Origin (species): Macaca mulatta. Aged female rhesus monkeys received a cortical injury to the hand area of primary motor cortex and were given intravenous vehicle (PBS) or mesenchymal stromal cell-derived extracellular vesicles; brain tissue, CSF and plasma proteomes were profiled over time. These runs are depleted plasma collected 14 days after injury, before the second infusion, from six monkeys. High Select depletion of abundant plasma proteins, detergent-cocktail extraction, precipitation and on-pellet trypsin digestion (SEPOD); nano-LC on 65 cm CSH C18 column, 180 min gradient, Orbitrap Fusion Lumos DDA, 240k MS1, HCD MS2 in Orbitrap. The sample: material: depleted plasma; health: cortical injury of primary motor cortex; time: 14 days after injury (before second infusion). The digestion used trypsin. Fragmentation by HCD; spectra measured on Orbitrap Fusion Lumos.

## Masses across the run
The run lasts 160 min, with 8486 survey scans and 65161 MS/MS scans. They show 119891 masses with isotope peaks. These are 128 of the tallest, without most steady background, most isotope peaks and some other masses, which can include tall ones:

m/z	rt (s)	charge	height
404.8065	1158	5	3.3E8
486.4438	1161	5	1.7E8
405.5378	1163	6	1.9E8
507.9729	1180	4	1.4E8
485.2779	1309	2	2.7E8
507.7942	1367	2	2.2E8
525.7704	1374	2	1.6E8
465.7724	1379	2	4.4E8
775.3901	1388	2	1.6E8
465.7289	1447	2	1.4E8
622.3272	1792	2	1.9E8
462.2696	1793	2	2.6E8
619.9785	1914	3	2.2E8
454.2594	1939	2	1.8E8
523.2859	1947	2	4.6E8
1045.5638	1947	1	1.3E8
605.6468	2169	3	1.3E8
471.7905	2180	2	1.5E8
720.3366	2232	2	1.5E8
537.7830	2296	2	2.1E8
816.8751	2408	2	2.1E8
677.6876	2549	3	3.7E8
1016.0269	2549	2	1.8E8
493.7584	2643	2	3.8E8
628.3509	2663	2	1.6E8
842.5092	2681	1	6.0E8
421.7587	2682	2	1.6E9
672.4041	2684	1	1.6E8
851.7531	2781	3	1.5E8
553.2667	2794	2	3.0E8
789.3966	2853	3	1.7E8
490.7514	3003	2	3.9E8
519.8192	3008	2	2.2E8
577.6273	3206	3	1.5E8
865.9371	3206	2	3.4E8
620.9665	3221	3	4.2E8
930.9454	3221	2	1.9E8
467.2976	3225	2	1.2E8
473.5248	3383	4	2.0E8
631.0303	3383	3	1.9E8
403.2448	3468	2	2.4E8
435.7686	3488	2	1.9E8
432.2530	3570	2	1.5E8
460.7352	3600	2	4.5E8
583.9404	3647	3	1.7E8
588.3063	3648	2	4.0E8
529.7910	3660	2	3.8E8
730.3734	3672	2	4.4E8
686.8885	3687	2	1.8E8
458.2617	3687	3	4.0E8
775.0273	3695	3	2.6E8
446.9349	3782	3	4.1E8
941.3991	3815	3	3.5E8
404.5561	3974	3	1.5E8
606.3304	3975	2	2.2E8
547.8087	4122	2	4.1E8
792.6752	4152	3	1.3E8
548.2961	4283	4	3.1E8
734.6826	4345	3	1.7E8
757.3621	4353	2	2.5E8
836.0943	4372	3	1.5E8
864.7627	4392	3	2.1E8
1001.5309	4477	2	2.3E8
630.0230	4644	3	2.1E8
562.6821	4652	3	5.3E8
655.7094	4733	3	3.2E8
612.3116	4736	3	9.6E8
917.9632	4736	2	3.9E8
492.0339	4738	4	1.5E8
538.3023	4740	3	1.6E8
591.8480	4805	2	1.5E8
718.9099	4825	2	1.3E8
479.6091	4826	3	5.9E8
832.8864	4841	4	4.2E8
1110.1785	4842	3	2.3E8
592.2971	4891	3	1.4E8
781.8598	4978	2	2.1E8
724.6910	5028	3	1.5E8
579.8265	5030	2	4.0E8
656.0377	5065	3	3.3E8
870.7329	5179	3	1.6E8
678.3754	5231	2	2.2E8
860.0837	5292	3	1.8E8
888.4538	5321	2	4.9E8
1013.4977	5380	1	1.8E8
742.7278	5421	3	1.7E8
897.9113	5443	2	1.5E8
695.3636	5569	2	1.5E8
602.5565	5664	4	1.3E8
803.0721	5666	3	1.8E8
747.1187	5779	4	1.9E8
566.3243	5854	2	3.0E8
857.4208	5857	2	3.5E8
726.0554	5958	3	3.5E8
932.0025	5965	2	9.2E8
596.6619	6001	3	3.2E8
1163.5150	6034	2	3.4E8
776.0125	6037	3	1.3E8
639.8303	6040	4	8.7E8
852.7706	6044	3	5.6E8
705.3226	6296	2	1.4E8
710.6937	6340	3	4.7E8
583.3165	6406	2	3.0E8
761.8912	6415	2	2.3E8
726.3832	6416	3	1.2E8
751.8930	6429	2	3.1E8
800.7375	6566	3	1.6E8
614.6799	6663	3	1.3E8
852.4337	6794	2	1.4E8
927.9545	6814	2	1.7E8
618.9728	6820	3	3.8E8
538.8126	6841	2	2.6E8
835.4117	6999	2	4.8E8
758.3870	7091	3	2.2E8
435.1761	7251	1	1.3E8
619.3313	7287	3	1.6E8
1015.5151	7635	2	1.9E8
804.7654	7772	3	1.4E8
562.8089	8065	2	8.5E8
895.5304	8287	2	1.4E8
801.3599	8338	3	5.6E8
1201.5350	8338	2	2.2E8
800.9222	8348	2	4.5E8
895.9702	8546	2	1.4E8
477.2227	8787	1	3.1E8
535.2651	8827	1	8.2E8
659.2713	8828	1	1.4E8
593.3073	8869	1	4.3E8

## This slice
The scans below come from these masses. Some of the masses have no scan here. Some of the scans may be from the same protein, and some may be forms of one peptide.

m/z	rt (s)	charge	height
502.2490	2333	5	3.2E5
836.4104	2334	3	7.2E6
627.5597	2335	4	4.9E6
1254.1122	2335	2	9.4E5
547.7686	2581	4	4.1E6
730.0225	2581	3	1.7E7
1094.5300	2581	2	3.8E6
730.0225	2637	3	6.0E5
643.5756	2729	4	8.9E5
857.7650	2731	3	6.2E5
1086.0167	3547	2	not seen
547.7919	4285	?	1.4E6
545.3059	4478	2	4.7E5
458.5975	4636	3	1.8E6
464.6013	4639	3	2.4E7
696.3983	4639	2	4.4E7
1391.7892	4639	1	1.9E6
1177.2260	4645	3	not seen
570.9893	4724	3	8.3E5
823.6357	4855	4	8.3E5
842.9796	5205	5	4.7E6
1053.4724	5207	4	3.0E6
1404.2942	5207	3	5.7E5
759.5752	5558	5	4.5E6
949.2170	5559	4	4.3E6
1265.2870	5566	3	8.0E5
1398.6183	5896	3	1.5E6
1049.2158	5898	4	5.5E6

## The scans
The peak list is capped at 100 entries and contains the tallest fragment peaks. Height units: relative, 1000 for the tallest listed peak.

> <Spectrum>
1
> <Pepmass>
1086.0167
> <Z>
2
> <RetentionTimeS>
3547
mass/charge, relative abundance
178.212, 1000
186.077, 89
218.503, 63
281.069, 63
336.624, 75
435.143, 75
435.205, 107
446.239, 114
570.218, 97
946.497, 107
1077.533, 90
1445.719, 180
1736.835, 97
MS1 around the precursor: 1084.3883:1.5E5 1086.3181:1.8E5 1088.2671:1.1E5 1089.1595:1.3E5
Matched peaks: y3+ +C(+57.02)QK 435.205 | y13+ 1445.719 | b2+ +C(+39.99)H 281.069 | b4+ +PG 435.143 | b16+ 1736.835 | int(PGYK) 446.239
Call: C(+39.99)HPGYKPTTDAPTTLIC(+57.02)QK 40%; or another sequence or form 60%

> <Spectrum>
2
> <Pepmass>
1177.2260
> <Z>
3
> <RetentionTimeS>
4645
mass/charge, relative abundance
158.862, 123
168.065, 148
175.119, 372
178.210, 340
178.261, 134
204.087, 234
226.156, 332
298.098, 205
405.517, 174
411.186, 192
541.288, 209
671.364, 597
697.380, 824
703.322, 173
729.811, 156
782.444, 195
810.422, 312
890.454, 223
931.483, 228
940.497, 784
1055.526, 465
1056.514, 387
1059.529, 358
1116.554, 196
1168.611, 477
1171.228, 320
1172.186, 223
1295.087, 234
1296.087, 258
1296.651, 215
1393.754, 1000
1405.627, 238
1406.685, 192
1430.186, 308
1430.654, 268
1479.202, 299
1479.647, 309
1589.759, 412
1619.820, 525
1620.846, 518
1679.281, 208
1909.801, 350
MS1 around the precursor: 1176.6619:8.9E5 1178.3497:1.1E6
Matched peaks: y1+ +R 175.119 | y4+ +TQH 541.288 | y8+ 940.497 | y9+ +D 1055.526 | y10+ +L 1168.611 | y12+ +PK 1393.754 | y12++ 697.380 | y14++ +PE 810.422 | y15++ +C(+57.02) 890.454 | b5+ 671.364 | b7+ +PY 931.483 | b8+ +Q 1059.529 | b9+ +G 1116.554 | b11+ +C(+57.02)E 1405.627 | b11++ 703.322 | b13+ +AL 1589.759 | b15+ +C(+57.02)C(+57.02) 1909.801 | b21++ 1295.087 | p-NH3+++ 1171.228 | int(PK) 226.156
Call: NLRWTPYQGC(+57.02)EALC(+57.02)C(+57.02)PEPKLDSAQITQHR via the M+1 peak 99%

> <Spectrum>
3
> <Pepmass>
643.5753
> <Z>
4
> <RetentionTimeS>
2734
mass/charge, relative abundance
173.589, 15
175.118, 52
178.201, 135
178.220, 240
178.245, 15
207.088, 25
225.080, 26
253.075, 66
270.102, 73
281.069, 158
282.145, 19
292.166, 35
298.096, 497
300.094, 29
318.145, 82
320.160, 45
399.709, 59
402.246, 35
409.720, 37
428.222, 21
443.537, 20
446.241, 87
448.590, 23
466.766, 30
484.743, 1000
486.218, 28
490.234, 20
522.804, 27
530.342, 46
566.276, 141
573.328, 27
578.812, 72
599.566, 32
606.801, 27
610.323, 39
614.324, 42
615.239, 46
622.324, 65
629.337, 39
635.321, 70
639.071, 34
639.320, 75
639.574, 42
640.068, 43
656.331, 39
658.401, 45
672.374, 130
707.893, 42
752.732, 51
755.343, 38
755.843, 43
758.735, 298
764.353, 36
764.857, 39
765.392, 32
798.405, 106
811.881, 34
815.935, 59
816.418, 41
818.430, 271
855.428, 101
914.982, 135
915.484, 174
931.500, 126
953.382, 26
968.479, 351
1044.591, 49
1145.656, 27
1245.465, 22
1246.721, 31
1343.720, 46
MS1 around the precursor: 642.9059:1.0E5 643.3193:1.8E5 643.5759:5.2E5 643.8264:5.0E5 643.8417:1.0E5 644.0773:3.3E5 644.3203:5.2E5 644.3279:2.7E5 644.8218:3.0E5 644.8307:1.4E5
Matched peaks: y1+ +R 175.118 | y3+ +NL 402.246 | y4+ +K 530.342 | y5+ +Q 658.401 | y6+ +C(+57.02) 818.430 | y6++ 409.720 | y7+ +I 931.500 | y8+ +L 1044.591 | y8++ 522.804 | y9+ +T 1145.656 | y9++ 573.328 | y11++ +PT 672.374 | y11+++ 448.590 | y12++ +A 707.893 | y14++ +TD 815.935 | y16++ +PT 914.982 | y16+++ 610.323 | y20+++ 758.735 | b2+ +C(+57.02)H 298.096 | b5+ +PGY 615.239 | b14++ 764.353 | b14-H2O++ 755.343 | b14-NH3++ 755.843 | b15-H2O++ 811.881 | a2+ 270.102 | p-H2O++++ 639.071 | p-NH3++++ 639.320 | int(PGY) 318.145 | int(PGYK) 446.241 | int(PTTDA) 486.218 | p-NH3++++ iso1 639.574 | b14++ iso1 764.857 | y16++ iso1 915.484
Call: C(+57.02)HPGYKPTTDAPTTLIC(+57.02)QKNLR 99%

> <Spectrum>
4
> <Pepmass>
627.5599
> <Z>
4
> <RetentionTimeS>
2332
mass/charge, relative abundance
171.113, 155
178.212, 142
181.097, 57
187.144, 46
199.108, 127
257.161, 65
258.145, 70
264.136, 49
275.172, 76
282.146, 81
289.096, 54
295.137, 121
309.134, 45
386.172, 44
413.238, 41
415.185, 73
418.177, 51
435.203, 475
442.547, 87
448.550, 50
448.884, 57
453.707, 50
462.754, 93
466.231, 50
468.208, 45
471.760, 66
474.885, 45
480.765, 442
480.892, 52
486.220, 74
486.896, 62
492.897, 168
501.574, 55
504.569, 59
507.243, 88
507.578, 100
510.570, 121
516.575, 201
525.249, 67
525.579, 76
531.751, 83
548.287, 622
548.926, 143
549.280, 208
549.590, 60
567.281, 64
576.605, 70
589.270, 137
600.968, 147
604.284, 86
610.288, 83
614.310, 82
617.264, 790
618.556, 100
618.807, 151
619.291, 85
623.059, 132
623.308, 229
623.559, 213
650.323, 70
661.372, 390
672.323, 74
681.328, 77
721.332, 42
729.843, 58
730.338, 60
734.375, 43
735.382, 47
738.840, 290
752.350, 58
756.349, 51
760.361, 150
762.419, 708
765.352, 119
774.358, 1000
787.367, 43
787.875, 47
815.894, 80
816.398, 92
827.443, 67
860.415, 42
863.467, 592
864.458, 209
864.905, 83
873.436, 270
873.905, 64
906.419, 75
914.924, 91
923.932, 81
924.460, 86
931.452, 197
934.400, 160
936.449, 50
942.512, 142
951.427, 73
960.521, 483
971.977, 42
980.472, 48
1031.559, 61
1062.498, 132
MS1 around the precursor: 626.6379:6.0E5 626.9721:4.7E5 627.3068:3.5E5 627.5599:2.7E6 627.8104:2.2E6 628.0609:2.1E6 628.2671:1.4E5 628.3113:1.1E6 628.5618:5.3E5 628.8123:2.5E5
Matched peaks: y2+ +QK 275.172 | y3+ +C(+57.02) 435.203 | y4+ +I 548.287 | y5+ +L 661.372 | y6+ +T 762.419 | y7+ +T 863.467 | y8+ +P 960.521 | y8++ 480.765 | y9+ +A 1031.559 | b4+ 617.264 | b4++ 309.134 | b6++ +PG 386.172 | b7+ +Y 934.400 | b8+ +K 1062.498 | b8++ 531.751 | b11++ +PTT 681.328 | b12++ +D 738.840 | b12+++ 492.897 | b13++ +A 774.358 | b13+++ 516.575 | b14+++ +P 548.926 | b16++ +TT 923.932 | b17++ +L 980.472 | y2-H2O+ 257.161 | y2-NH3+ 258.145 | y3-NH3+ 418.177 | y8-H2O+ 942.512 | y8-H2O++ 471.760 | b11-H2O++ 672.323 | b13-H2O++ 765.352 | b16-H2O++ 914.924 | a4+ 589.270 | p-H2O++++ 623.059 | p-NH3++++ 623.308 | int(PT-CO) 171.113 | int(PT-H2O) 181.097 | int(PT) 199.108 | int(C(+57.02)Q) 289.096 | int(PTTL) 413.238 | int(PTTD) 415.185 | int(PTTDA) 486.220 | p-NH3++++ iso1 623.559
Call: YRC(+57.02)HPGYKPTTDAPTTLIC(+57.02)QK 99%

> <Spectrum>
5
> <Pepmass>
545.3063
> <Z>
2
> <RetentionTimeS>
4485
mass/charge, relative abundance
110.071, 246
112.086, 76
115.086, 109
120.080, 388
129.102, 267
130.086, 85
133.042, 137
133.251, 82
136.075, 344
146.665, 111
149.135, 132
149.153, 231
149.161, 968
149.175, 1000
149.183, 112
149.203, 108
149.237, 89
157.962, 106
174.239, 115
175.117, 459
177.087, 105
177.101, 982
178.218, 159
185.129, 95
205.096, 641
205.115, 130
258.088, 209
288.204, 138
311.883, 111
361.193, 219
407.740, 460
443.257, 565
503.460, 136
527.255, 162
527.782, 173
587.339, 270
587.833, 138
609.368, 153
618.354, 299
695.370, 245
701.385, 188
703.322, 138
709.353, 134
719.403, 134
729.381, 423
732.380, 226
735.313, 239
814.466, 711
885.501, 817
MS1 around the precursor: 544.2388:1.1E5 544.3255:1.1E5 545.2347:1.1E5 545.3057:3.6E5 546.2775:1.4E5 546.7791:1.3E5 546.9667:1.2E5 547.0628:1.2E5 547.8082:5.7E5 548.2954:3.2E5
Matched peaks: y1+ +R 175.117 | y2+ +I 288.204 | y6+ 618.354 | y7+ +T(-18.01) 701.385 | y8+ +L 814.466 | y8++ 407.740 | y9+ +A 885.501 | y9++ 443.257 | b2+ +GF 205.096 | b8+ 703.322 | a2+ 177.101 | Imm-R-NH3 112.086 | Imm-F 120.080
Call: GFALT(-18.01)GSSVIR 85%; or another sequence or form 15%

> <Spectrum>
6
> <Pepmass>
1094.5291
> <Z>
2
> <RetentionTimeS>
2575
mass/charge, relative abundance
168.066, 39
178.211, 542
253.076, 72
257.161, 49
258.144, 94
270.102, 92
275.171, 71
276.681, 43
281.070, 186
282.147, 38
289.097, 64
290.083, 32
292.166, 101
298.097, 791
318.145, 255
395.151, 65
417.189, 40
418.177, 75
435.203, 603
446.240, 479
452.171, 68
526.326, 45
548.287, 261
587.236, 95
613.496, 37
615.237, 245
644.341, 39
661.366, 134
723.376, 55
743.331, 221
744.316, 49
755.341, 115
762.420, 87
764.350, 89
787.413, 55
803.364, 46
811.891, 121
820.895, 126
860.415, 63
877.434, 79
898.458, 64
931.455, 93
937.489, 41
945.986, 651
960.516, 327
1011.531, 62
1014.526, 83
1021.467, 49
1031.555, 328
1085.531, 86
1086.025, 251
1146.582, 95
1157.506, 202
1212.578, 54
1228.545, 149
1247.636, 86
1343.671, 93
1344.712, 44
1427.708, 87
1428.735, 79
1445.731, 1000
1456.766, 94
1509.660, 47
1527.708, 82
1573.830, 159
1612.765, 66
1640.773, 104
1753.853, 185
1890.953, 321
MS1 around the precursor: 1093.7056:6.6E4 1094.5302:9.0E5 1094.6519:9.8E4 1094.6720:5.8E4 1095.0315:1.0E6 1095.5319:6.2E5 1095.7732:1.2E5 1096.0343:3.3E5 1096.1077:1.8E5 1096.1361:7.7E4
Compared with scan 4, the neutral mass is about 319.17 Da lighter. The peaks in common include scan 4's y2+, y3+, y4+, y5+, y6+, y8+ and y9+. Shifted by that mass, divided by the ion's charge: scan 4's b4+ to 298.097 (b2+ here), b7+ to 615.237 (b5+ here), b8+ to 743.331 (b6+ here), b16++ to 764.350 (b14++ here), b17++ to 820.895 (b15++ here).
Matched peaks: y2+ +QK 275.171 | y3+ +C(+57.02) 435.203 | y4+ +I 548.287 | y5+ +L 661.366 | y6+ +T 762.420 | y8+ +PT 960.516 | y9+ +A 1031.555 | y10+ +D 1146.582 | y11+ +T 1247.636 | y13+ +PT 1445.731 | y13++ 723.376 | y14+ +K 1573.830 | y14++ 787.413 | y17+ +PGY 1890.953 | y17++ 945.986 | y18++ +H 1014.526 | b2+ +C(+57.02)H 298.097 | b3+ +P 395.151 | b4+ +G 452.171 | b5+ +Y 615.237 | b6+ +K 743.331 | b10+ 1157.506 | b11+ +A 1228.545 | b14+ +PTT 1527.708 | b14++ 764.350 | b15+ +L 1640.773 | b15++ 820.895 | b16+ +I 1753.853 | b16++ 877.434 | b18++ +C(+57.02)Q 1021.467 | y2-H2O+ 257.161 | y2-NH3+ 258.144 | y3-H2O+ 417.189 | y3-NH3+ 418.177 | y5-NH3+ 644.341 | y13-H2O+ 1427.708 | b14-H2O++ 755.341 | b15-H2O++ 811.891 | a2+ 270.102 | a5+ 587.236 | p-H2O++ 1085.531 | p-NH3++ 1086.025 | int(C(+57.02)Q) 289.097 | int(YK) 292.166 | int(PGY) 318.145 | int(PGYK) 446.240 | int(PTTLI) 526.326
Call: C(+57.02)HPGYKPTTDAPTTLIC(+57.02)QK 99%

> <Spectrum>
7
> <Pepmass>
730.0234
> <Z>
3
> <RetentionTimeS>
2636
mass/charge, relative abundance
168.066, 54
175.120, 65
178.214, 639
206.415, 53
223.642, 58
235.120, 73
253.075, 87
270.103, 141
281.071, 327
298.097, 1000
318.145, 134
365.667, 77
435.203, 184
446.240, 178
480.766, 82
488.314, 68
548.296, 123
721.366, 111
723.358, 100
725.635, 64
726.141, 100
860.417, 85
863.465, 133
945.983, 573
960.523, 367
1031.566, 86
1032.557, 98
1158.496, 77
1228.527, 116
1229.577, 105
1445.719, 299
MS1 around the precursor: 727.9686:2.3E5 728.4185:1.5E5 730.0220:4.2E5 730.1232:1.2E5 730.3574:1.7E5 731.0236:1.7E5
The same neutral mass as scan 6, in a different charge state. The peaks in common include that scan's b2+, b11+, y3+, y4+, y8+, y9+, y13+ and y17++.
Matched peaks: y3+ +C(+57.02)QK 435.203 | y4+ +I 548.296 | y7+ +TTL 863.465 | y8+ +P 960.523 | y8++ 480.766 | y9+ +A 1031.566 | y13+ 1445.719 | y13++ 723.358 | y17++ 945.983 | b2+ +C(+57.02)H 298.097 | b11+ 1228.527 | a2+ 270.103 | int(HP) 235.120 | int(PGY) 318.145 | int(PGYK) 446.240
Call: C(+57.02)HPGYKPTTDAPTTLIC(+57.02)QK 90%

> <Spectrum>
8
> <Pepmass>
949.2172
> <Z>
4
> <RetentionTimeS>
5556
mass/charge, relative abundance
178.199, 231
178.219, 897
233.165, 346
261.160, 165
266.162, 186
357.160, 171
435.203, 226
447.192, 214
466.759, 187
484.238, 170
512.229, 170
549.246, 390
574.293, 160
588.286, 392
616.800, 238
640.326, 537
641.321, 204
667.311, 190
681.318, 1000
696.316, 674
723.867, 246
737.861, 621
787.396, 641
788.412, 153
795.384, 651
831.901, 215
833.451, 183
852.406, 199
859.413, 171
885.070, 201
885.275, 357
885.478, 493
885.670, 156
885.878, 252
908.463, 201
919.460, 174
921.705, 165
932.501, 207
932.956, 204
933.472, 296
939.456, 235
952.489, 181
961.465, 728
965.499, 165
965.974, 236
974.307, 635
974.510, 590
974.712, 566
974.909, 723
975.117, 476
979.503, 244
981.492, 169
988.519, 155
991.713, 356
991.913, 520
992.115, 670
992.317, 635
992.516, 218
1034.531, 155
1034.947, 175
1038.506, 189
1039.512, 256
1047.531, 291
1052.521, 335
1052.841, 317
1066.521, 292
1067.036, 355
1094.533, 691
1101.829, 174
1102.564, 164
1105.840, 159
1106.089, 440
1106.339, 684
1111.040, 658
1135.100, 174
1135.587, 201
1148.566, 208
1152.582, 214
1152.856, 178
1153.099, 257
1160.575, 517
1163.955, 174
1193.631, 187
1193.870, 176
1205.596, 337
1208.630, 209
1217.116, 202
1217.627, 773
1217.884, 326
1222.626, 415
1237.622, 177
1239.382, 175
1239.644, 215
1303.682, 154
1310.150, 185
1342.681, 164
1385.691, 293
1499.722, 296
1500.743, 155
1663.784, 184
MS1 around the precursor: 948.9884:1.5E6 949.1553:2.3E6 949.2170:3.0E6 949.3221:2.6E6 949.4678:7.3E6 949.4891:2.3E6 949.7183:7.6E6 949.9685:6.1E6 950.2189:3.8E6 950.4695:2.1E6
Matched peaks: y3+ +C(+57.02)QK 435.203 | y4+ +N 549.246 | y5+ +F 696.316 | y6+ +V 795.384 | y7+ +I 908.463 | y8+ +A 979.503 | y9+ +D 1094.533 | y10+ +K 1222.626 | y11+ +Y 1385.691 | y12+ +N 1499.722 | y13++ +Y 831.901 | y19++ 1111.040 | y20++ +V 1160.575 | y21++ +I 1217.116 | y23++ +GE 1310.150 | y24+++ +H 919.460 | y26+++ +VS 981.492 | b4+ 512.229 | b5+ +K 640.326 | b7+ +PD 852.406 | b9+ +VS 1038.506 | b10++ +H 588.286 | b11++ +G 616.800 | b12++ +E 681.318 | b13++ +I 737.861 | b14++ +V 787.396 | b16++ +SG 859.413 | b17++ +F 932.956 | b18++ +G 961.465 | b18+++ 641.321 | y10-NH3+ 1205.596 | b3-H2O+ 357.160 | b8-H2O+ 933.472 | a4+ 484.238
Call: ITC(+57.02)HKPDVSHGEIVSGFGPIYNYKDAIVFNC(+57.02)QK 99%

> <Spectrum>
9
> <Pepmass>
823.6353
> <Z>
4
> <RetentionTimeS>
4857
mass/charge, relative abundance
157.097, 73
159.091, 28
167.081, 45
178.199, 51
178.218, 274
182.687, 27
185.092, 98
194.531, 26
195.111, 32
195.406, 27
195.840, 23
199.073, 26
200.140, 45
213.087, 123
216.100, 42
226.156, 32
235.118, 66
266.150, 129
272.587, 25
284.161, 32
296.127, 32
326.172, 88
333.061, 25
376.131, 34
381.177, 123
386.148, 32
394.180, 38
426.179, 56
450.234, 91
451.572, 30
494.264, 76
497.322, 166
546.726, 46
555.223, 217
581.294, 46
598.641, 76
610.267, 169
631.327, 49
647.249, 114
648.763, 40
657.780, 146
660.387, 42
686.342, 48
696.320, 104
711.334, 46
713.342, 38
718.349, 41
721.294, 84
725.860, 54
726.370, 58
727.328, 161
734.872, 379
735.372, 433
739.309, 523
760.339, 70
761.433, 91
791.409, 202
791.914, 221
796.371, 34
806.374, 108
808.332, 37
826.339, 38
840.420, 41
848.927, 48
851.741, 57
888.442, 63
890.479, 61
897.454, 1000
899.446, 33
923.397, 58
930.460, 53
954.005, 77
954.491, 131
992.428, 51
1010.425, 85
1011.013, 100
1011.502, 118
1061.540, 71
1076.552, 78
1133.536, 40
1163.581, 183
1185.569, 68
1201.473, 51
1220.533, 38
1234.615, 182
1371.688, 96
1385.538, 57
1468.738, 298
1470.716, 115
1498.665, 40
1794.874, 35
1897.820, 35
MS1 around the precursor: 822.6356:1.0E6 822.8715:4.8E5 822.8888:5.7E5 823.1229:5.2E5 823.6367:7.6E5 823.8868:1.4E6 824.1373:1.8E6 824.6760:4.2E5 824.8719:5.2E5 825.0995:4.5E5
Matched peaks: y4+ 497.322 | y5+ +Y 660.387 | y6+ +T 761.433 | y7+ +E 890.479 | y8+ +W 1076.552 | y9+ +S 1163.581 | y10+ +A 1234.615 | y11+ +H 1371.688 | y11++ 686.342 | y12+ +P 1468.738 | y12++ 734.872 | y13++ +I 791.409 | y14++ +D 848.927 | y15++ +P 897.454 | y15+++ 598.641 | y16++ +L 954.005 | y17++ +N 1011.013 | y18++ +T 1061.540 | y22+++ 851.741 | b2+ +PS 185.092 | b5+ +PPA 450.234 | b6+ +C(+57.02) 610.267 | b7+ +E 739.309 | b9+ +PS 923.397 | b10+ +S 1010.425 | b13+ +C(+57.02)TN 1385.538 | y2-H2O+ 226.156 | y12-H2O++ 725.860 | y12-NH3++ 726.370 | y14-NH3++ 840.420 | y15-H2O++ 888.442 | b2-H2O+ 167.081 | b7-H2O+ 721.294 | b10-H2O+ 992.428 | a2+ 157.097 | int(PP) 195.111 | int(PD) 213.087 | int(TN) 216.100 | int(PH) 235.118 | int(PPA) 266.150 | int(LPD) 326.172 | int(C(+57.02)TN) 376.131 | int(PPAC(+57.02)) 426.179 | int(PPAC(+57.02)E) 555.223 | int(PSSC(+57.02)TN) 647.249 | Imm-W 159.091 | y12++ iso1 735.372 | y13++ iso1 791.914
Call: PSPPAC(+57.02)EPSSC(+57.02)TNLPDIPHASWETYPRPK 99%

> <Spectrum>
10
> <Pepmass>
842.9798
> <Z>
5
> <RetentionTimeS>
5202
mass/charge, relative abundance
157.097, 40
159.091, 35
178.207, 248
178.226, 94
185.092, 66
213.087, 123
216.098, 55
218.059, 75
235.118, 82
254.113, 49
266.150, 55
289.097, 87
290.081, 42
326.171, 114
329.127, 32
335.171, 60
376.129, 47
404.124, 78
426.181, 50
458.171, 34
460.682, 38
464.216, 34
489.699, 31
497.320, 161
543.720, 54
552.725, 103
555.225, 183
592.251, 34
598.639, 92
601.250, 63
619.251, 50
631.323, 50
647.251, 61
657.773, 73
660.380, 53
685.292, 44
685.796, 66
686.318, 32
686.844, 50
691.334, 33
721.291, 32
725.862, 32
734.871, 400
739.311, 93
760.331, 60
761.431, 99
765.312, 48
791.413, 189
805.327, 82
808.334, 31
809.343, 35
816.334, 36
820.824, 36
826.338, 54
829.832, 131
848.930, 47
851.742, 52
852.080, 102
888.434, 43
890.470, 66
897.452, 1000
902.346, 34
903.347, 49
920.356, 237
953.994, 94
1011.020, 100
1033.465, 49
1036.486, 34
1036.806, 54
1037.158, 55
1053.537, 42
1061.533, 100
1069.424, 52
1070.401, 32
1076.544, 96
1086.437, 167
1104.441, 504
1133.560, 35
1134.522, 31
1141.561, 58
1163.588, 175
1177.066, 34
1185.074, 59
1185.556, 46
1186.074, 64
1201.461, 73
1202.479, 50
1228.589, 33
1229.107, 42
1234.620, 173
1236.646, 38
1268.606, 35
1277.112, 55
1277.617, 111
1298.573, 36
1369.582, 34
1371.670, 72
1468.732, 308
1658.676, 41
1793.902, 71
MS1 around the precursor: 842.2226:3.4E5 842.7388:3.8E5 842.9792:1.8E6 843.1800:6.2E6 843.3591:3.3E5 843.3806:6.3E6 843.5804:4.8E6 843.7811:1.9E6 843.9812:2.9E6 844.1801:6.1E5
Relative to scan 9, the neutral mass is about 919.35 Da heavier. Recurring here: that scan's y13++, y14++, y15++, y15+++, y16++, y17++, y18++ and y22+++. Shifted by that mass: that scan's b2+ to 1104.441 (b10+ here), b5+ to 1369.582 (b13+ here).
Matched peaks: y4+ 497.320 | y5+ +Y 660.380 | y6+ +T 761.431 | y7+ +E 890.470 | y8+ +W 1076.544 | y9+ +S 1163.588 | y10+ +A 1234.620 | y11+ +H 1371.670 | y12+ +P 1468.732 | y12++ 734.871 | y13++ +I 791.413 | y14++ +D 848.930 | y15+ +P 1793.902 | y15++ 897.452 | y15+++ 598.639 | y16++ +L 953.994 | y17++ +N 1011.020 | y18++ +T 1061.533 | y19++ +C(+57.02) 1141.561 | y20++ +S 1185.074 | y21++ +S 1228.589 | y22++ +P 1277.112 | y22+++ 851.742 | y27+++ 1036.486 | b2+ +C(+57.02)G 218.059 | b3+ +A 289.097 | b4+ +D 404.124 | b6+ +SK 619.251 | b7+ +W 805.327 | b8+ +D 920.356 | b8++ 460.682 | b10+ +PS 1104.441 | b10++ 552.725 | b11++ +P 601.250 | b13+ +PA 1369.582 | b13++ 685.292 | b14++ +C(+57.02) 765.312 | b15++ +E 829.832 | y12-H2O++ 725.862 | y22-NH3++ 1268.606 | b8-H2O+ 902.346 | b10-H2O+ 1086.437 | b10-H2O++ 543.720 | b11-H2O++ 592.251 | b15-H2O++ 820.824 | a4+ 376.129 | int(PS-CO) 157.097 | int(PS) 185.092 | int(DP) 213.087 | int(TN) 216.098 | int(PH) 235.118 | int(PPA) 266.150 | int(C(+57.02)E) 290.081 | int(LPD) 326.171 | int(PAC(+57.02)) 329.127 | int(PPAC(+57.02)) 426.181 | int(PAC(+57.02)E) 458.171 | int(PPAC(+57.02)E) 555.225 | int(PDIPHA) 631.323 | Imm-W 159.091 | b13++ iso1 685.796 | y22+++ iso1 852.080 | y22++ iso1 1277.617
Call: C(+57.02)GADSKWDPSPPAC(+57.02)EPSSC(+57.02)TNLPDIPHASWETYPRPK 99%

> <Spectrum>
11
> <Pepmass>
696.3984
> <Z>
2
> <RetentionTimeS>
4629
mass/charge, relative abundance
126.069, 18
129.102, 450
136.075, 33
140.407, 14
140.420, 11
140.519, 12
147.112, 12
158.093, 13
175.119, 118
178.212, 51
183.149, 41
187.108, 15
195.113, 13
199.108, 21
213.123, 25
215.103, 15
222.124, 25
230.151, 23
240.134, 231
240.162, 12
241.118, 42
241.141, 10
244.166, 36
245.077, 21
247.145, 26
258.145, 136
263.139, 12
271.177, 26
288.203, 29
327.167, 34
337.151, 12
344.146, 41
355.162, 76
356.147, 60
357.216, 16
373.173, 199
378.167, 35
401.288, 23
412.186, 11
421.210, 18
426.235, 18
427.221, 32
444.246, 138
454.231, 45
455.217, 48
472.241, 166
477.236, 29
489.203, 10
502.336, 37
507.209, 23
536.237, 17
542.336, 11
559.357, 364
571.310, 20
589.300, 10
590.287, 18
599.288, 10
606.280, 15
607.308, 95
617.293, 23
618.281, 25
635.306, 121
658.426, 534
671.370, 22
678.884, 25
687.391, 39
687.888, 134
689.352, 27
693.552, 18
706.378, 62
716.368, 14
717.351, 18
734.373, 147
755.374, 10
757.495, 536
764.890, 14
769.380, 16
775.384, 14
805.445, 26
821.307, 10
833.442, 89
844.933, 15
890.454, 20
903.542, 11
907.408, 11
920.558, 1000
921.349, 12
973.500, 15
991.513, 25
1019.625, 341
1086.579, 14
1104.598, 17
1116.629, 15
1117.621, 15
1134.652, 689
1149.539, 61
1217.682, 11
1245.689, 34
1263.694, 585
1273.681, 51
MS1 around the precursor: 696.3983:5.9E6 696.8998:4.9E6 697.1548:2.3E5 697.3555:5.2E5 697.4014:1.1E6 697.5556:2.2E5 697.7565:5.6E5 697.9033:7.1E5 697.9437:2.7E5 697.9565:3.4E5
Matched peaks: y1+ +R 175.119 | y2+ +L 288.203 | y3+ +I 401.288 | y4+ +T 502.336 | y5+ +G 559.357 | y6+ +V 658.426 | y7+ +V 757.495 | y8+ +Y 920.558 | y9+ +V 1019.625 | y10+ +D 1134.652 | y11+ +E 1263.694 | b2+ +KE 258.145 | b3+ +D 373.173 | b4+ +V 472.241 | b5+ +Y 635.306 | b6+ +V 734.373 | b7+ +V 833.442 | b9+ +GT 991.513 | b10+ +I 1104.598 | b11+ +L 1217.682 | y1-NH3+ 158.093 | y2-NH3+ 271.177 | y5-NH3+ 542.336 | y10-NH3+ 1117.621 | y11-H2O+ 1245.689 | b2-H2O+ 240.134 | b2-NH3+ 241.118 | b3-H2O+ 355.162 | b3-NH3+ 356.147 | b4-H2O+ 454.231 | b4-NH3+ 455.217 | b5-H2O+ 617.293 | b5-NH3+ 618.281 | b6-H2O+ 716.368 | b6-NH3+ 717.351 | b9-H2O+ 973.500 | b10-H2O+ 1086.579 | a2+ 230.151 | a4+ 444.246 | a5+ 607.308 | a6+ 706.378 | a7+ 805.445 | p-H2O++ 687.391 | p-NH3++ 687.888 | int(DV-CO) 187.108 | int(DV) 215.103 | int(ED) 245.077 | int(VY) 263.139 | int(EDV) 344.146 | int(VVGT) 357.216 | int(DVY) 378.167 | int(DVYV) 477.236 | int(EDVY) 507.209 | Imm-Y 136.075
Call: KEDVYVVGTILR 99%

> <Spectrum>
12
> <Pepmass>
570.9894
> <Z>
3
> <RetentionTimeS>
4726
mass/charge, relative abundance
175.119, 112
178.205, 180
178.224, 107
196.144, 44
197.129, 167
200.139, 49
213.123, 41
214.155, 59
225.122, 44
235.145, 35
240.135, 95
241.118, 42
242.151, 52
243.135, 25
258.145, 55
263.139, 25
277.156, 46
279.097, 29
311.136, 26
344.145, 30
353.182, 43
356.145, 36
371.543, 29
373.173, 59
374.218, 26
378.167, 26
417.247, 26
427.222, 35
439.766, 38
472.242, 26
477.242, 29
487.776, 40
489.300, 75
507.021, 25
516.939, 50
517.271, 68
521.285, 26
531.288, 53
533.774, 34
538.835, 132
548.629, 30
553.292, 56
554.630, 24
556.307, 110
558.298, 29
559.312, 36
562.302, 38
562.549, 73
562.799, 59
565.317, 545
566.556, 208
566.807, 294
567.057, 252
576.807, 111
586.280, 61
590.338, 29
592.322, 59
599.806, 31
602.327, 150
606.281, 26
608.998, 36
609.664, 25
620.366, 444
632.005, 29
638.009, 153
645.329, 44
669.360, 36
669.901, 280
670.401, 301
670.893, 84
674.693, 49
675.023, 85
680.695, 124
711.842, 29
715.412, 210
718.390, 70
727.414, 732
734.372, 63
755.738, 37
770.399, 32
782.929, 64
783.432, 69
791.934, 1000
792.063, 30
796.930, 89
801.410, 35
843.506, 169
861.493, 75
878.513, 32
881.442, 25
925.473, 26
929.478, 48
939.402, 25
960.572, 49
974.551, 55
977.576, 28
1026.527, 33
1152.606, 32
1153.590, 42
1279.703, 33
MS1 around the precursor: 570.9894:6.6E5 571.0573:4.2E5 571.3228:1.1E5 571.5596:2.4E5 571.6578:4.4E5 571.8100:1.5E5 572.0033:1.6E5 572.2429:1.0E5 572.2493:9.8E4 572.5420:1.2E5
Relative to scan 11, this peptide measures about 319.16 Da heavier. The peaks in common include scan 11's b2+, b3+, b4+, b6+ and y1+.
Matched peaks: y1+ +R 175.119 | y7++ 439.766 | y8++ +V 489.300 | y9++ +V 538.835 | y10++ +Y 620.366 | y11++ +V 669.901 | y12++ +D 727.414 | y13++ +E 791.934 | b2+ +KE 258.145 | b3+ +D 373.173 | b4+ +V 472.242 | b6+ +YV 734.372 | y4-NH3+ 590.338 | y7-NH3+ 861.493 | y8-NH3+ 960.572 | y13-H2O++ 782.929 | b2-H2O+ 240.135 | b2-NH3+ 241.118 | b3-NH3+ 356.145 | p-NH3+++ 565.317 | int(VY-CO) 235.145 | int(VY) 263.139 | int(EDV) 344.145 | int(DVY) 378.167 | y11++ iso1 670.401 | y13-H2O++ iso1 783.432
Call: KEDVYVVGTILRYR 99%

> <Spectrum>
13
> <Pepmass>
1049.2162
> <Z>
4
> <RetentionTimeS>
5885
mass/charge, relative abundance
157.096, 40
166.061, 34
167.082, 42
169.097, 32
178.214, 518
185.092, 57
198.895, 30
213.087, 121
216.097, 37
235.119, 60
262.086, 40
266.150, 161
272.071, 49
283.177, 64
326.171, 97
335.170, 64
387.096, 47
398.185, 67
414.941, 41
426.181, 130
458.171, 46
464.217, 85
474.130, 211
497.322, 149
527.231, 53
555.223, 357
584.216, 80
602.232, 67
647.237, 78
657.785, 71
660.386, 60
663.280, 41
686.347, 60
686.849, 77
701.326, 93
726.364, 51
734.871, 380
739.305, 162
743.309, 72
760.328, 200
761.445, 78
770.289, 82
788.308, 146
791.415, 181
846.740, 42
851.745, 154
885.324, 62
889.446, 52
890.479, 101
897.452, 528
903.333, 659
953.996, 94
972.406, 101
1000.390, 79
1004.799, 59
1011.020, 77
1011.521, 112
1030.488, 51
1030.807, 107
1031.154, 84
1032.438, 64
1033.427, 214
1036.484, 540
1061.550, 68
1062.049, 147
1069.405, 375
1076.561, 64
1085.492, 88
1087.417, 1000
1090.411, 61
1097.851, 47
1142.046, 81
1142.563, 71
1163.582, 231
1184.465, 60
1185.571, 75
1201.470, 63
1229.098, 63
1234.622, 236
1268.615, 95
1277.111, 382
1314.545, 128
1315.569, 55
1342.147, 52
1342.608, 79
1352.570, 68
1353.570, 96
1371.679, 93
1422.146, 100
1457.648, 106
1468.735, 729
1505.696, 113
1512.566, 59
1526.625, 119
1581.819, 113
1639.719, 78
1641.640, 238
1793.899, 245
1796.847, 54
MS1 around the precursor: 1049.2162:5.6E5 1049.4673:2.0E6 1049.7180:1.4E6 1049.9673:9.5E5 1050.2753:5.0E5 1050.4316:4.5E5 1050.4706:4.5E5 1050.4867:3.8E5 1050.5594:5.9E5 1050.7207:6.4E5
Relative to scan 10, the neutral mass is about 17.03 Da lighter. The peaks in common include scan 10's y15+, y15++, y16++, y17++, y18++, y22++, y22+++ and y27+++. Moved by the same mass: scan 10's b3+ to 272.071, b4+ to 387.096, b6+ to 602.232, b7+ to 788.308, b8+ to 903.333.
Matched peaks: y4+ 497.322 | y5+ +Y 660.386 | y6+ +T 761.445 | y7+ +E 890.479 | y8+ +W 1076.561 | y9+ +S 1163.582 | y10+ +A 1234.622 | y11+ +H 1371.679 | y11++ 686.347 | y12+ +P 1468.735 | y12++ 734.871 | y13+ +I 1581.819 | y13++ 791.415 | y15+ +PD 1793.899 | y15++ 897.452 | y16++ +L 953.996 | y17++ +N 1011.020 | y18++ +T 1061.550 | y22++ 1277.111 | y22+++ 851.745 | y26++ 1505.696 | y27+++ +P 1036.484 | y29+++ +PS 1097.851 | y31++ +WD 1796.847 | b3+ +C(+39.99)GA 272.071 | b4+ +D 387.096 | b5+ +S 474.130 | b6+ +K 602.232 | b7+ +W 788.308 | b8+ +D 903.333 | b9+ +P 1000.390 | b10+ +S 1087.417 | b11+ +P 1184.465 | b13+ +PA 1352.570 | b15+ +C(+57.02)E 1641.640 | y12-NH3++ 726.364 | y22-NH3++ 1268.615 | b6-H2O+ 584.216 | b7-H2O+ 770.289 | b8-H2O+ 885.324 | b10-H2O+ 1069.405 | int(PS-CO) 157.096 | int(PS-H2O) 167.082 | int(PA) 169.097 | int(PS) 185.092 | int(DP) 213.087 | int(TN) 216.097 | int(PH) 235.119 | int(C(+57.02)T) 262.086 | int(PPA) 266.150 | int(LPD) 326.171 | int(PPAC(+57.02)) 426.181 | int(PAC(+57.02)E) 458.171 | int(PPAC(+57.02)E) 555.223 | y11++ iso1 686.849 | y17++ iso1 1011.521 | y18++ iso1 1062.049 | b13+ iso1 1353.570
Call: C(+39.99)GADSKWDPSPPAC(+57.02)EPSSC(+57.02)TNLPDIPHASWETYPRPK 70%; or another sequence or form 30%

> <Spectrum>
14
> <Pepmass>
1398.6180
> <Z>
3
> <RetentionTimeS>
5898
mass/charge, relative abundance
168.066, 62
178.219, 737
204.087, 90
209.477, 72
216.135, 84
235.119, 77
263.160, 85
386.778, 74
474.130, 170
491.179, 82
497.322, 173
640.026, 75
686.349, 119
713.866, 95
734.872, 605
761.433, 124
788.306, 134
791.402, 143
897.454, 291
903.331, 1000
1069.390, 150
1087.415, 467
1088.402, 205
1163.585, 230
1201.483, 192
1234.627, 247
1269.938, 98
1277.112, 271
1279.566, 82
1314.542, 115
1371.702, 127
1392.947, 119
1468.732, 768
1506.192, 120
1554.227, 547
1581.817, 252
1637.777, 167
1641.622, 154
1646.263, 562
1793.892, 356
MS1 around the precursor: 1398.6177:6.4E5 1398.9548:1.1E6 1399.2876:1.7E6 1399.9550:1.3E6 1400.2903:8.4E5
Matched peaks: y4+ 497.322 | y6+ +TY 761.433 | y9+ +SWE 1163.585 | y10+ +A 1234.627 | y11++ +H 686.349 | y12+ +P 1468.732 | y12++ 734.872 | y13+ +I 1581.817 | y13++ 791.402 | y15+ +PD 1793.892 | y15++ 897.454 | y22++ 1277.112 | y27++ 1554.227 | y29++ +PS 1646.263 | b5+ 474.130 | b7+ +KW 788.306 | b8+ +D 903.331 | b10+ +PS 1087.415 | b15+ 1641.622 | p-NH3+++ 1392.947 | int(SK) 216.135 | int(PH) 235.119
Call: C(+39.99)GADSKWDPSPPAC(+57.02)EPSSC(+57.02)TNLPDIPHASWETYPRPK 35%; or another sequence or form 65%

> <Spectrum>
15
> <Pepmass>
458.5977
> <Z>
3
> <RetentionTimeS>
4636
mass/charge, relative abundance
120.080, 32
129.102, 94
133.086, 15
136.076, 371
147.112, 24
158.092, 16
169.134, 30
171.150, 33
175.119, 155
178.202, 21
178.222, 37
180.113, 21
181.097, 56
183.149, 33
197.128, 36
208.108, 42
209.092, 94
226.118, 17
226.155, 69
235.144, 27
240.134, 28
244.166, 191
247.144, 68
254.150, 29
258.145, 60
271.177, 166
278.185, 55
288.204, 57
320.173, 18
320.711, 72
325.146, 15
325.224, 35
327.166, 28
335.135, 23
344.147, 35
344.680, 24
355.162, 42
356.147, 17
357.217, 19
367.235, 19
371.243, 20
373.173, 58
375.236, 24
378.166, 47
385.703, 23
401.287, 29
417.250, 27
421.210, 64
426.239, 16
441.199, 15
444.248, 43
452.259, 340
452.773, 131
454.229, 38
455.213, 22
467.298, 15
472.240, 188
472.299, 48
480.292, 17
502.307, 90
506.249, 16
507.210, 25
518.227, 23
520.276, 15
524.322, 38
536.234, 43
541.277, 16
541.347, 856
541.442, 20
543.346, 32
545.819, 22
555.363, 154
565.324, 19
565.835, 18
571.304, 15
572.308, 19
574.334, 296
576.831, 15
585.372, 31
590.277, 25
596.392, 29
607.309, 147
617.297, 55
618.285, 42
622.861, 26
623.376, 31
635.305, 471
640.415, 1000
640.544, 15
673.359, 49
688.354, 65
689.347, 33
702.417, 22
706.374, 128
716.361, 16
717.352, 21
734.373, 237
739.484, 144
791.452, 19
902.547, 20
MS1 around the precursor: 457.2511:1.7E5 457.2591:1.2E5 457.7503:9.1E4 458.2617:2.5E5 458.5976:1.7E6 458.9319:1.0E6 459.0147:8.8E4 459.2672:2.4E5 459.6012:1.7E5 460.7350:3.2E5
Relative to scan 11, this peptide measures about 18.01 Da lighter. Shared peaks include that scan's b2+, b3+, b4+, b5+, b6+, y1+, y2+ and y3+. Shifted by that mass: that scan's y5+ to 541.347, y6+ to 640.415, y7+ to 739.484, y8+ to 902.547.
Matched peaks: y1+ +R 175.119 | y2+ +L 288.204 | y3+ +I 401.287 | y5+ +GT(-18.01) 541.347 | y5++ 271.177 | y6+ +V 640.415 | y6++ 320.711 | y7+ +V 739.484 | y8+ +Y 902.547 | b2+ +KE 258.145 | b3+ +D 373.173 | b4+ +V 472.240 | b5+ +Y 635.305 | b6+ +V 734.373 | y1-NH3+ 158.092 | y4-NH3+ 467.298 | y5-NH3+ 524.322 | b2-H2O+ 240.134 | b3-H2O+ 355.162 | b3-NH3+ 356.147 | b4-H2O+ 454.229 | b4-NH3+ 455.213 | b5-H2O+ 617.297 | b6-H2O+ 716.361 | b6-NH3+ 717.352 | a4+ 444.248 | a5+ 607.309 | a6+ 706.374 | int(T(-18.01)I-CO) 169.134 | int(T(-18.01)I) 197.128 | int(GT(-18.01)I) 254.150 | int(EDV) 344.147 | int(GT(-18.01)IL) 367.235 | int(DVY) 378.166 | int(EDVY) 507.210 | Imm-Y 136.076
Call: KEDVYVVGT(-18.01)ILR 90%

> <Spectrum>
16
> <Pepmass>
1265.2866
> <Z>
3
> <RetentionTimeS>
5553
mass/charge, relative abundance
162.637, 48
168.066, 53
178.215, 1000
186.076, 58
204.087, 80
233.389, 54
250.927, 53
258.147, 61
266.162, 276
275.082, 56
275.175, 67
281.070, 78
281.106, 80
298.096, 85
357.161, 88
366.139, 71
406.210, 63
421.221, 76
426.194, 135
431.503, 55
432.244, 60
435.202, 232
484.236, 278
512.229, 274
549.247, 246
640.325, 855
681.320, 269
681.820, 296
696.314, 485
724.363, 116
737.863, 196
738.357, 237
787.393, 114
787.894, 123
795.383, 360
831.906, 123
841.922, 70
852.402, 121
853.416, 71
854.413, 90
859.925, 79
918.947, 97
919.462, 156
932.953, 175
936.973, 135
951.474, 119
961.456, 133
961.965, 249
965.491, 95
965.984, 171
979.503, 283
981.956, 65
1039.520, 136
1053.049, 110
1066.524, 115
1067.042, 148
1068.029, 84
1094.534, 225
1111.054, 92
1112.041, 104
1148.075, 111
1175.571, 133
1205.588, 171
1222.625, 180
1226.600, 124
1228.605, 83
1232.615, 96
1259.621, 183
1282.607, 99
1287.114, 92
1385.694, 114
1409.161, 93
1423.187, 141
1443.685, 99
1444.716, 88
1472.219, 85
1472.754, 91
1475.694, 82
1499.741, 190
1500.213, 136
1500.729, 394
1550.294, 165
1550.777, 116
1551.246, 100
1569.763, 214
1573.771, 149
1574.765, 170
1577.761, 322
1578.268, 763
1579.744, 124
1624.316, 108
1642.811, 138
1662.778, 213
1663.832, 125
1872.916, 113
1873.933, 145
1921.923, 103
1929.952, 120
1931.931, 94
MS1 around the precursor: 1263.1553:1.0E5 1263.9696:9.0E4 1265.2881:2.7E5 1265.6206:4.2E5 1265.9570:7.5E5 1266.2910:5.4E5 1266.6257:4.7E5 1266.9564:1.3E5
The same neutral mass as scan 8, at another charge and at about the same time. Shared peaks include that scan's y6+, y8+, y9+, y10+, y11+, y12+, y13++ and y19++.
Matched peaks: y2+ +QK 275.175 | y3+ +C(+57.02) 435.202 | y4+ +N 549.247 | y5+ +F 696.314 | y6+ +V 795.383 | y8+ +AI 979.503 | y9+ +D 1094.534 | y10+ +K 1222.625 | y11+ +Y 1385.694 | y12+ +N 1499.741 | y13+ +Y 1662.778 | y13++ 831.906 | y15+ +PI 1872.916 | y15++ 936.973 | y16+ +G 1929.952 | y16++ 965.491 | y19++ +SGF 1111.054 | y28++ 1577.761 | b4+ 512.229 | b5+ +K 640.325 | b7+ +PD 852.402 | b8+ +V 951.474 | b10+ +SH 1175.571 | b12++ +GE 681.320 | b13++ +I 737.863 | b14+ +V 1573.771 | b14++ 787.393 | b17++ +SGF 932.953 | b18+ +G 1921.923 | b18++ 961.456 | b20++ +PI 1066.524 | b21++ +Y 1148.075 | b26++ 1443.685 | b27++ +I 1500.213 | y2-NH3+ 258.147 | y10-NH3+ 1205.588 | b3-H2O+ 357.161 | b15-H2O+ 1642.811 | a4+ 484.236 | p-NH3+++ 1259.621 | int(HK) 266.162 | int(NC(+57.02)) 275.082 | int(C(+57.02)H) 298.096 | int(NYK) 406.210 | int(C(+57.02)HK) 426.194 | b12++ iso1 681.820 | b14++ iso1 787.894 | b18++ iso1 961.965 | y16++ iso1 965.984 | b14+ iso1 1574.765 | y28++ iso1 1578.268 | y15+ iso1 1873.933
Call: ITC(+57.02)HKPDVSHGEIVSGFGPIYNYKDAIVFNC(+57.02)QK 99%

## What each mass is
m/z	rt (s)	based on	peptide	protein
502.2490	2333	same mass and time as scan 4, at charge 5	YRC(+57.02)HPGYKPTTDAPTTLIC(+57.02)QK	C4b-binding protein alpha chain (G7MEQ0)
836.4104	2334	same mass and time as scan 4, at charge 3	YRC(+57.02)HPGYKPTTDAPTTLIC(+57.02)QK	C4b-binding protein alpha chain (G7MEQ0)
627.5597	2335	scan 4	YRC(+57.02)HPGYKPTTDAPTTLIC(+57.02)QK	C4b-binding protein alpha chain (G7MEQ0)
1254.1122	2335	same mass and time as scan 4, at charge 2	YRC(+57.02)HPGYKPTTDAPTTLIC(+57.02)QK	C4b-binding protein alpha chain (G7MEQ0)
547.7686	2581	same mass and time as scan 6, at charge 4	C(+57.02)HPGYKPTTDAPTTLIC(+57.02)QK	C4b-binding protein alpha chain (G7MEQ0)
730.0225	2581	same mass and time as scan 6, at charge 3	C(+57.02)HPGYKPTTDAPTTLIC(+57.02)QK	C4b-binding protein alpha chain (G7MEQ0)
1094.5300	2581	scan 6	C(+57.02)HPGYKPTTDAPTTLIC(+57.02)QK	C4b-binding protein alpha chain (G7MEQ0)
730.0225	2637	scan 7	C(+57.02)HPGYKPTTDAPTTLIC(+57.02)QK	C4b-binding protein alpha chain (G7MEQ0)
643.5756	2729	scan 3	C(+57.02)HPGYKPTTDAPTTLIC(+57.02)QKNLR	C4b-binding protein alpha chain (G7MEQ0)
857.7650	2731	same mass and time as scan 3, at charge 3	C(+57.02)HPGYKPTTDAPTTLIC(+57.02)QKNLR	C4b-binding protein alpha chain (G7MEQ0)
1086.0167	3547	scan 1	C(+39.99)HPGYKPTTDAPTTLIC(+57.02)QK (only a guess)	C4b-binding protein alpha chain (G7MEQ0), if the peptide is right
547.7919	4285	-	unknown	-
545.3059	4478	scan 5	GFALT(-18.01)GSSVIR	C4b-binding protein alpha chain (G7MEQ0)
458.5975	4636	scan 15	KEDVYVVGT(-18.01)ILR	C4b-binding protein alpha chain (G7MEQ0)
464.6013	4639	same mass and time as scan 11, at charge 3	KEDVYVVGTILR	C4b-binding protein alpha chain (G7MEQ0)
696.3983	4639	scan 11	KEDVYVVGTILR	C4b-binding protein alpha chain (G7MEQ0)
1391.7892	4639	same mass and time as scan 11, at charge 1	KEDVYVVGTILR	C4b-binding protein alpha chain (G7MEQ0)
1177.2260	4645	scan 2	NLRWTPYQGC(+57.02)EALC(+57.02)C(+57.02)PEPKLDSAQITQHR via the M+1 peak	C4b-binding protein alpha chain (G7MEQ0)
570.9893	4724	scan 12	KEDVYVVGTILRYR	C4b-binding protein alpha chain (G7MEQ0)
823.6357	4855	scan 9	PSPPAC(+57.02)EPSSC(+57.02)TNLPDIPHASWETYPRPK	C4b-binding protein alpha chain (G7MEQ0)
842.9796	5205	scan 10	C(+57.02)GADSKWDPSPPAC(+57.02)EPSSC(+57.02)TNLPDIPHASWETYPRPK	C4b-binding protein alpha chain (G7MEQ0)
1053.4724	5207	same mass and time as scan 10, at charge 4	C(+57.02)GADSKWDPSPPAC(+57.02)EPSSC(+57.02)TNLPDIPHASWETYPRPK	C4b-binding protein alpha chain (G7MEQ0)
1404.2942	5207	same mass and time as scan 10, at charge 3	C(+57.02)GADSKWDPSPPAC(+57.02)EPSSC(+57.02)TNLPDIPHASWETYPRPK	C4b-binding protein alpha chain (G7MEQ0)
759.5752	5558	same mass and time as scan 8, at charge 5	ITC(+57.02)HKPDVSHGEIVSGFGPIYNYKDAIVFNC(+57.02)QK	C4b-binding protein alpha chain (G7MEQ0)
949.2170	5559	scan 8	ITC(+57.02)HKPDVSHGEIVSGFGPIYNYKDAIVFNC(+57.02)QK	C4b-binding protein alpha chain (G7MEQ0)
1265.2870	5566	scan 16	ITC(+57.02)HKPDVSHGEIVSGFGPIYNYKDAIVFNC(+57.02)QK	C4b-binding protein alpha chain (G7MEQ0)
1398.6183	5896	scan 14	C(+39.99)GADSKWDPSPPAC(+57.02)EPSSC(+57.02)TNLPDIPHASWETYPRPK (only a guess)	C4b-binding protein alpha chain (G7MEQ0), if the peptide is right
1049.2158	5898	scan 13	C(+39.99)GADSKWDPSPPAC(+57.02)EPSSC(+57.02)TNLPDIPHASWETYPRPK (uncertain)	C4b-binding protein alpha chain (G7MEQ0), if the peptide is right

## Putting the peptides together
- Scans 2, 3, 4, 5, 6, 7, 8, 9, 10, 11, 12, 15 and 16: 10 peptides of C4b-binding protein alpha chain (EGK_01711, G7MEQ0). These scans cover residues 310-452 of its 670 residues. Scans 1, 13 and 14 may belong here too.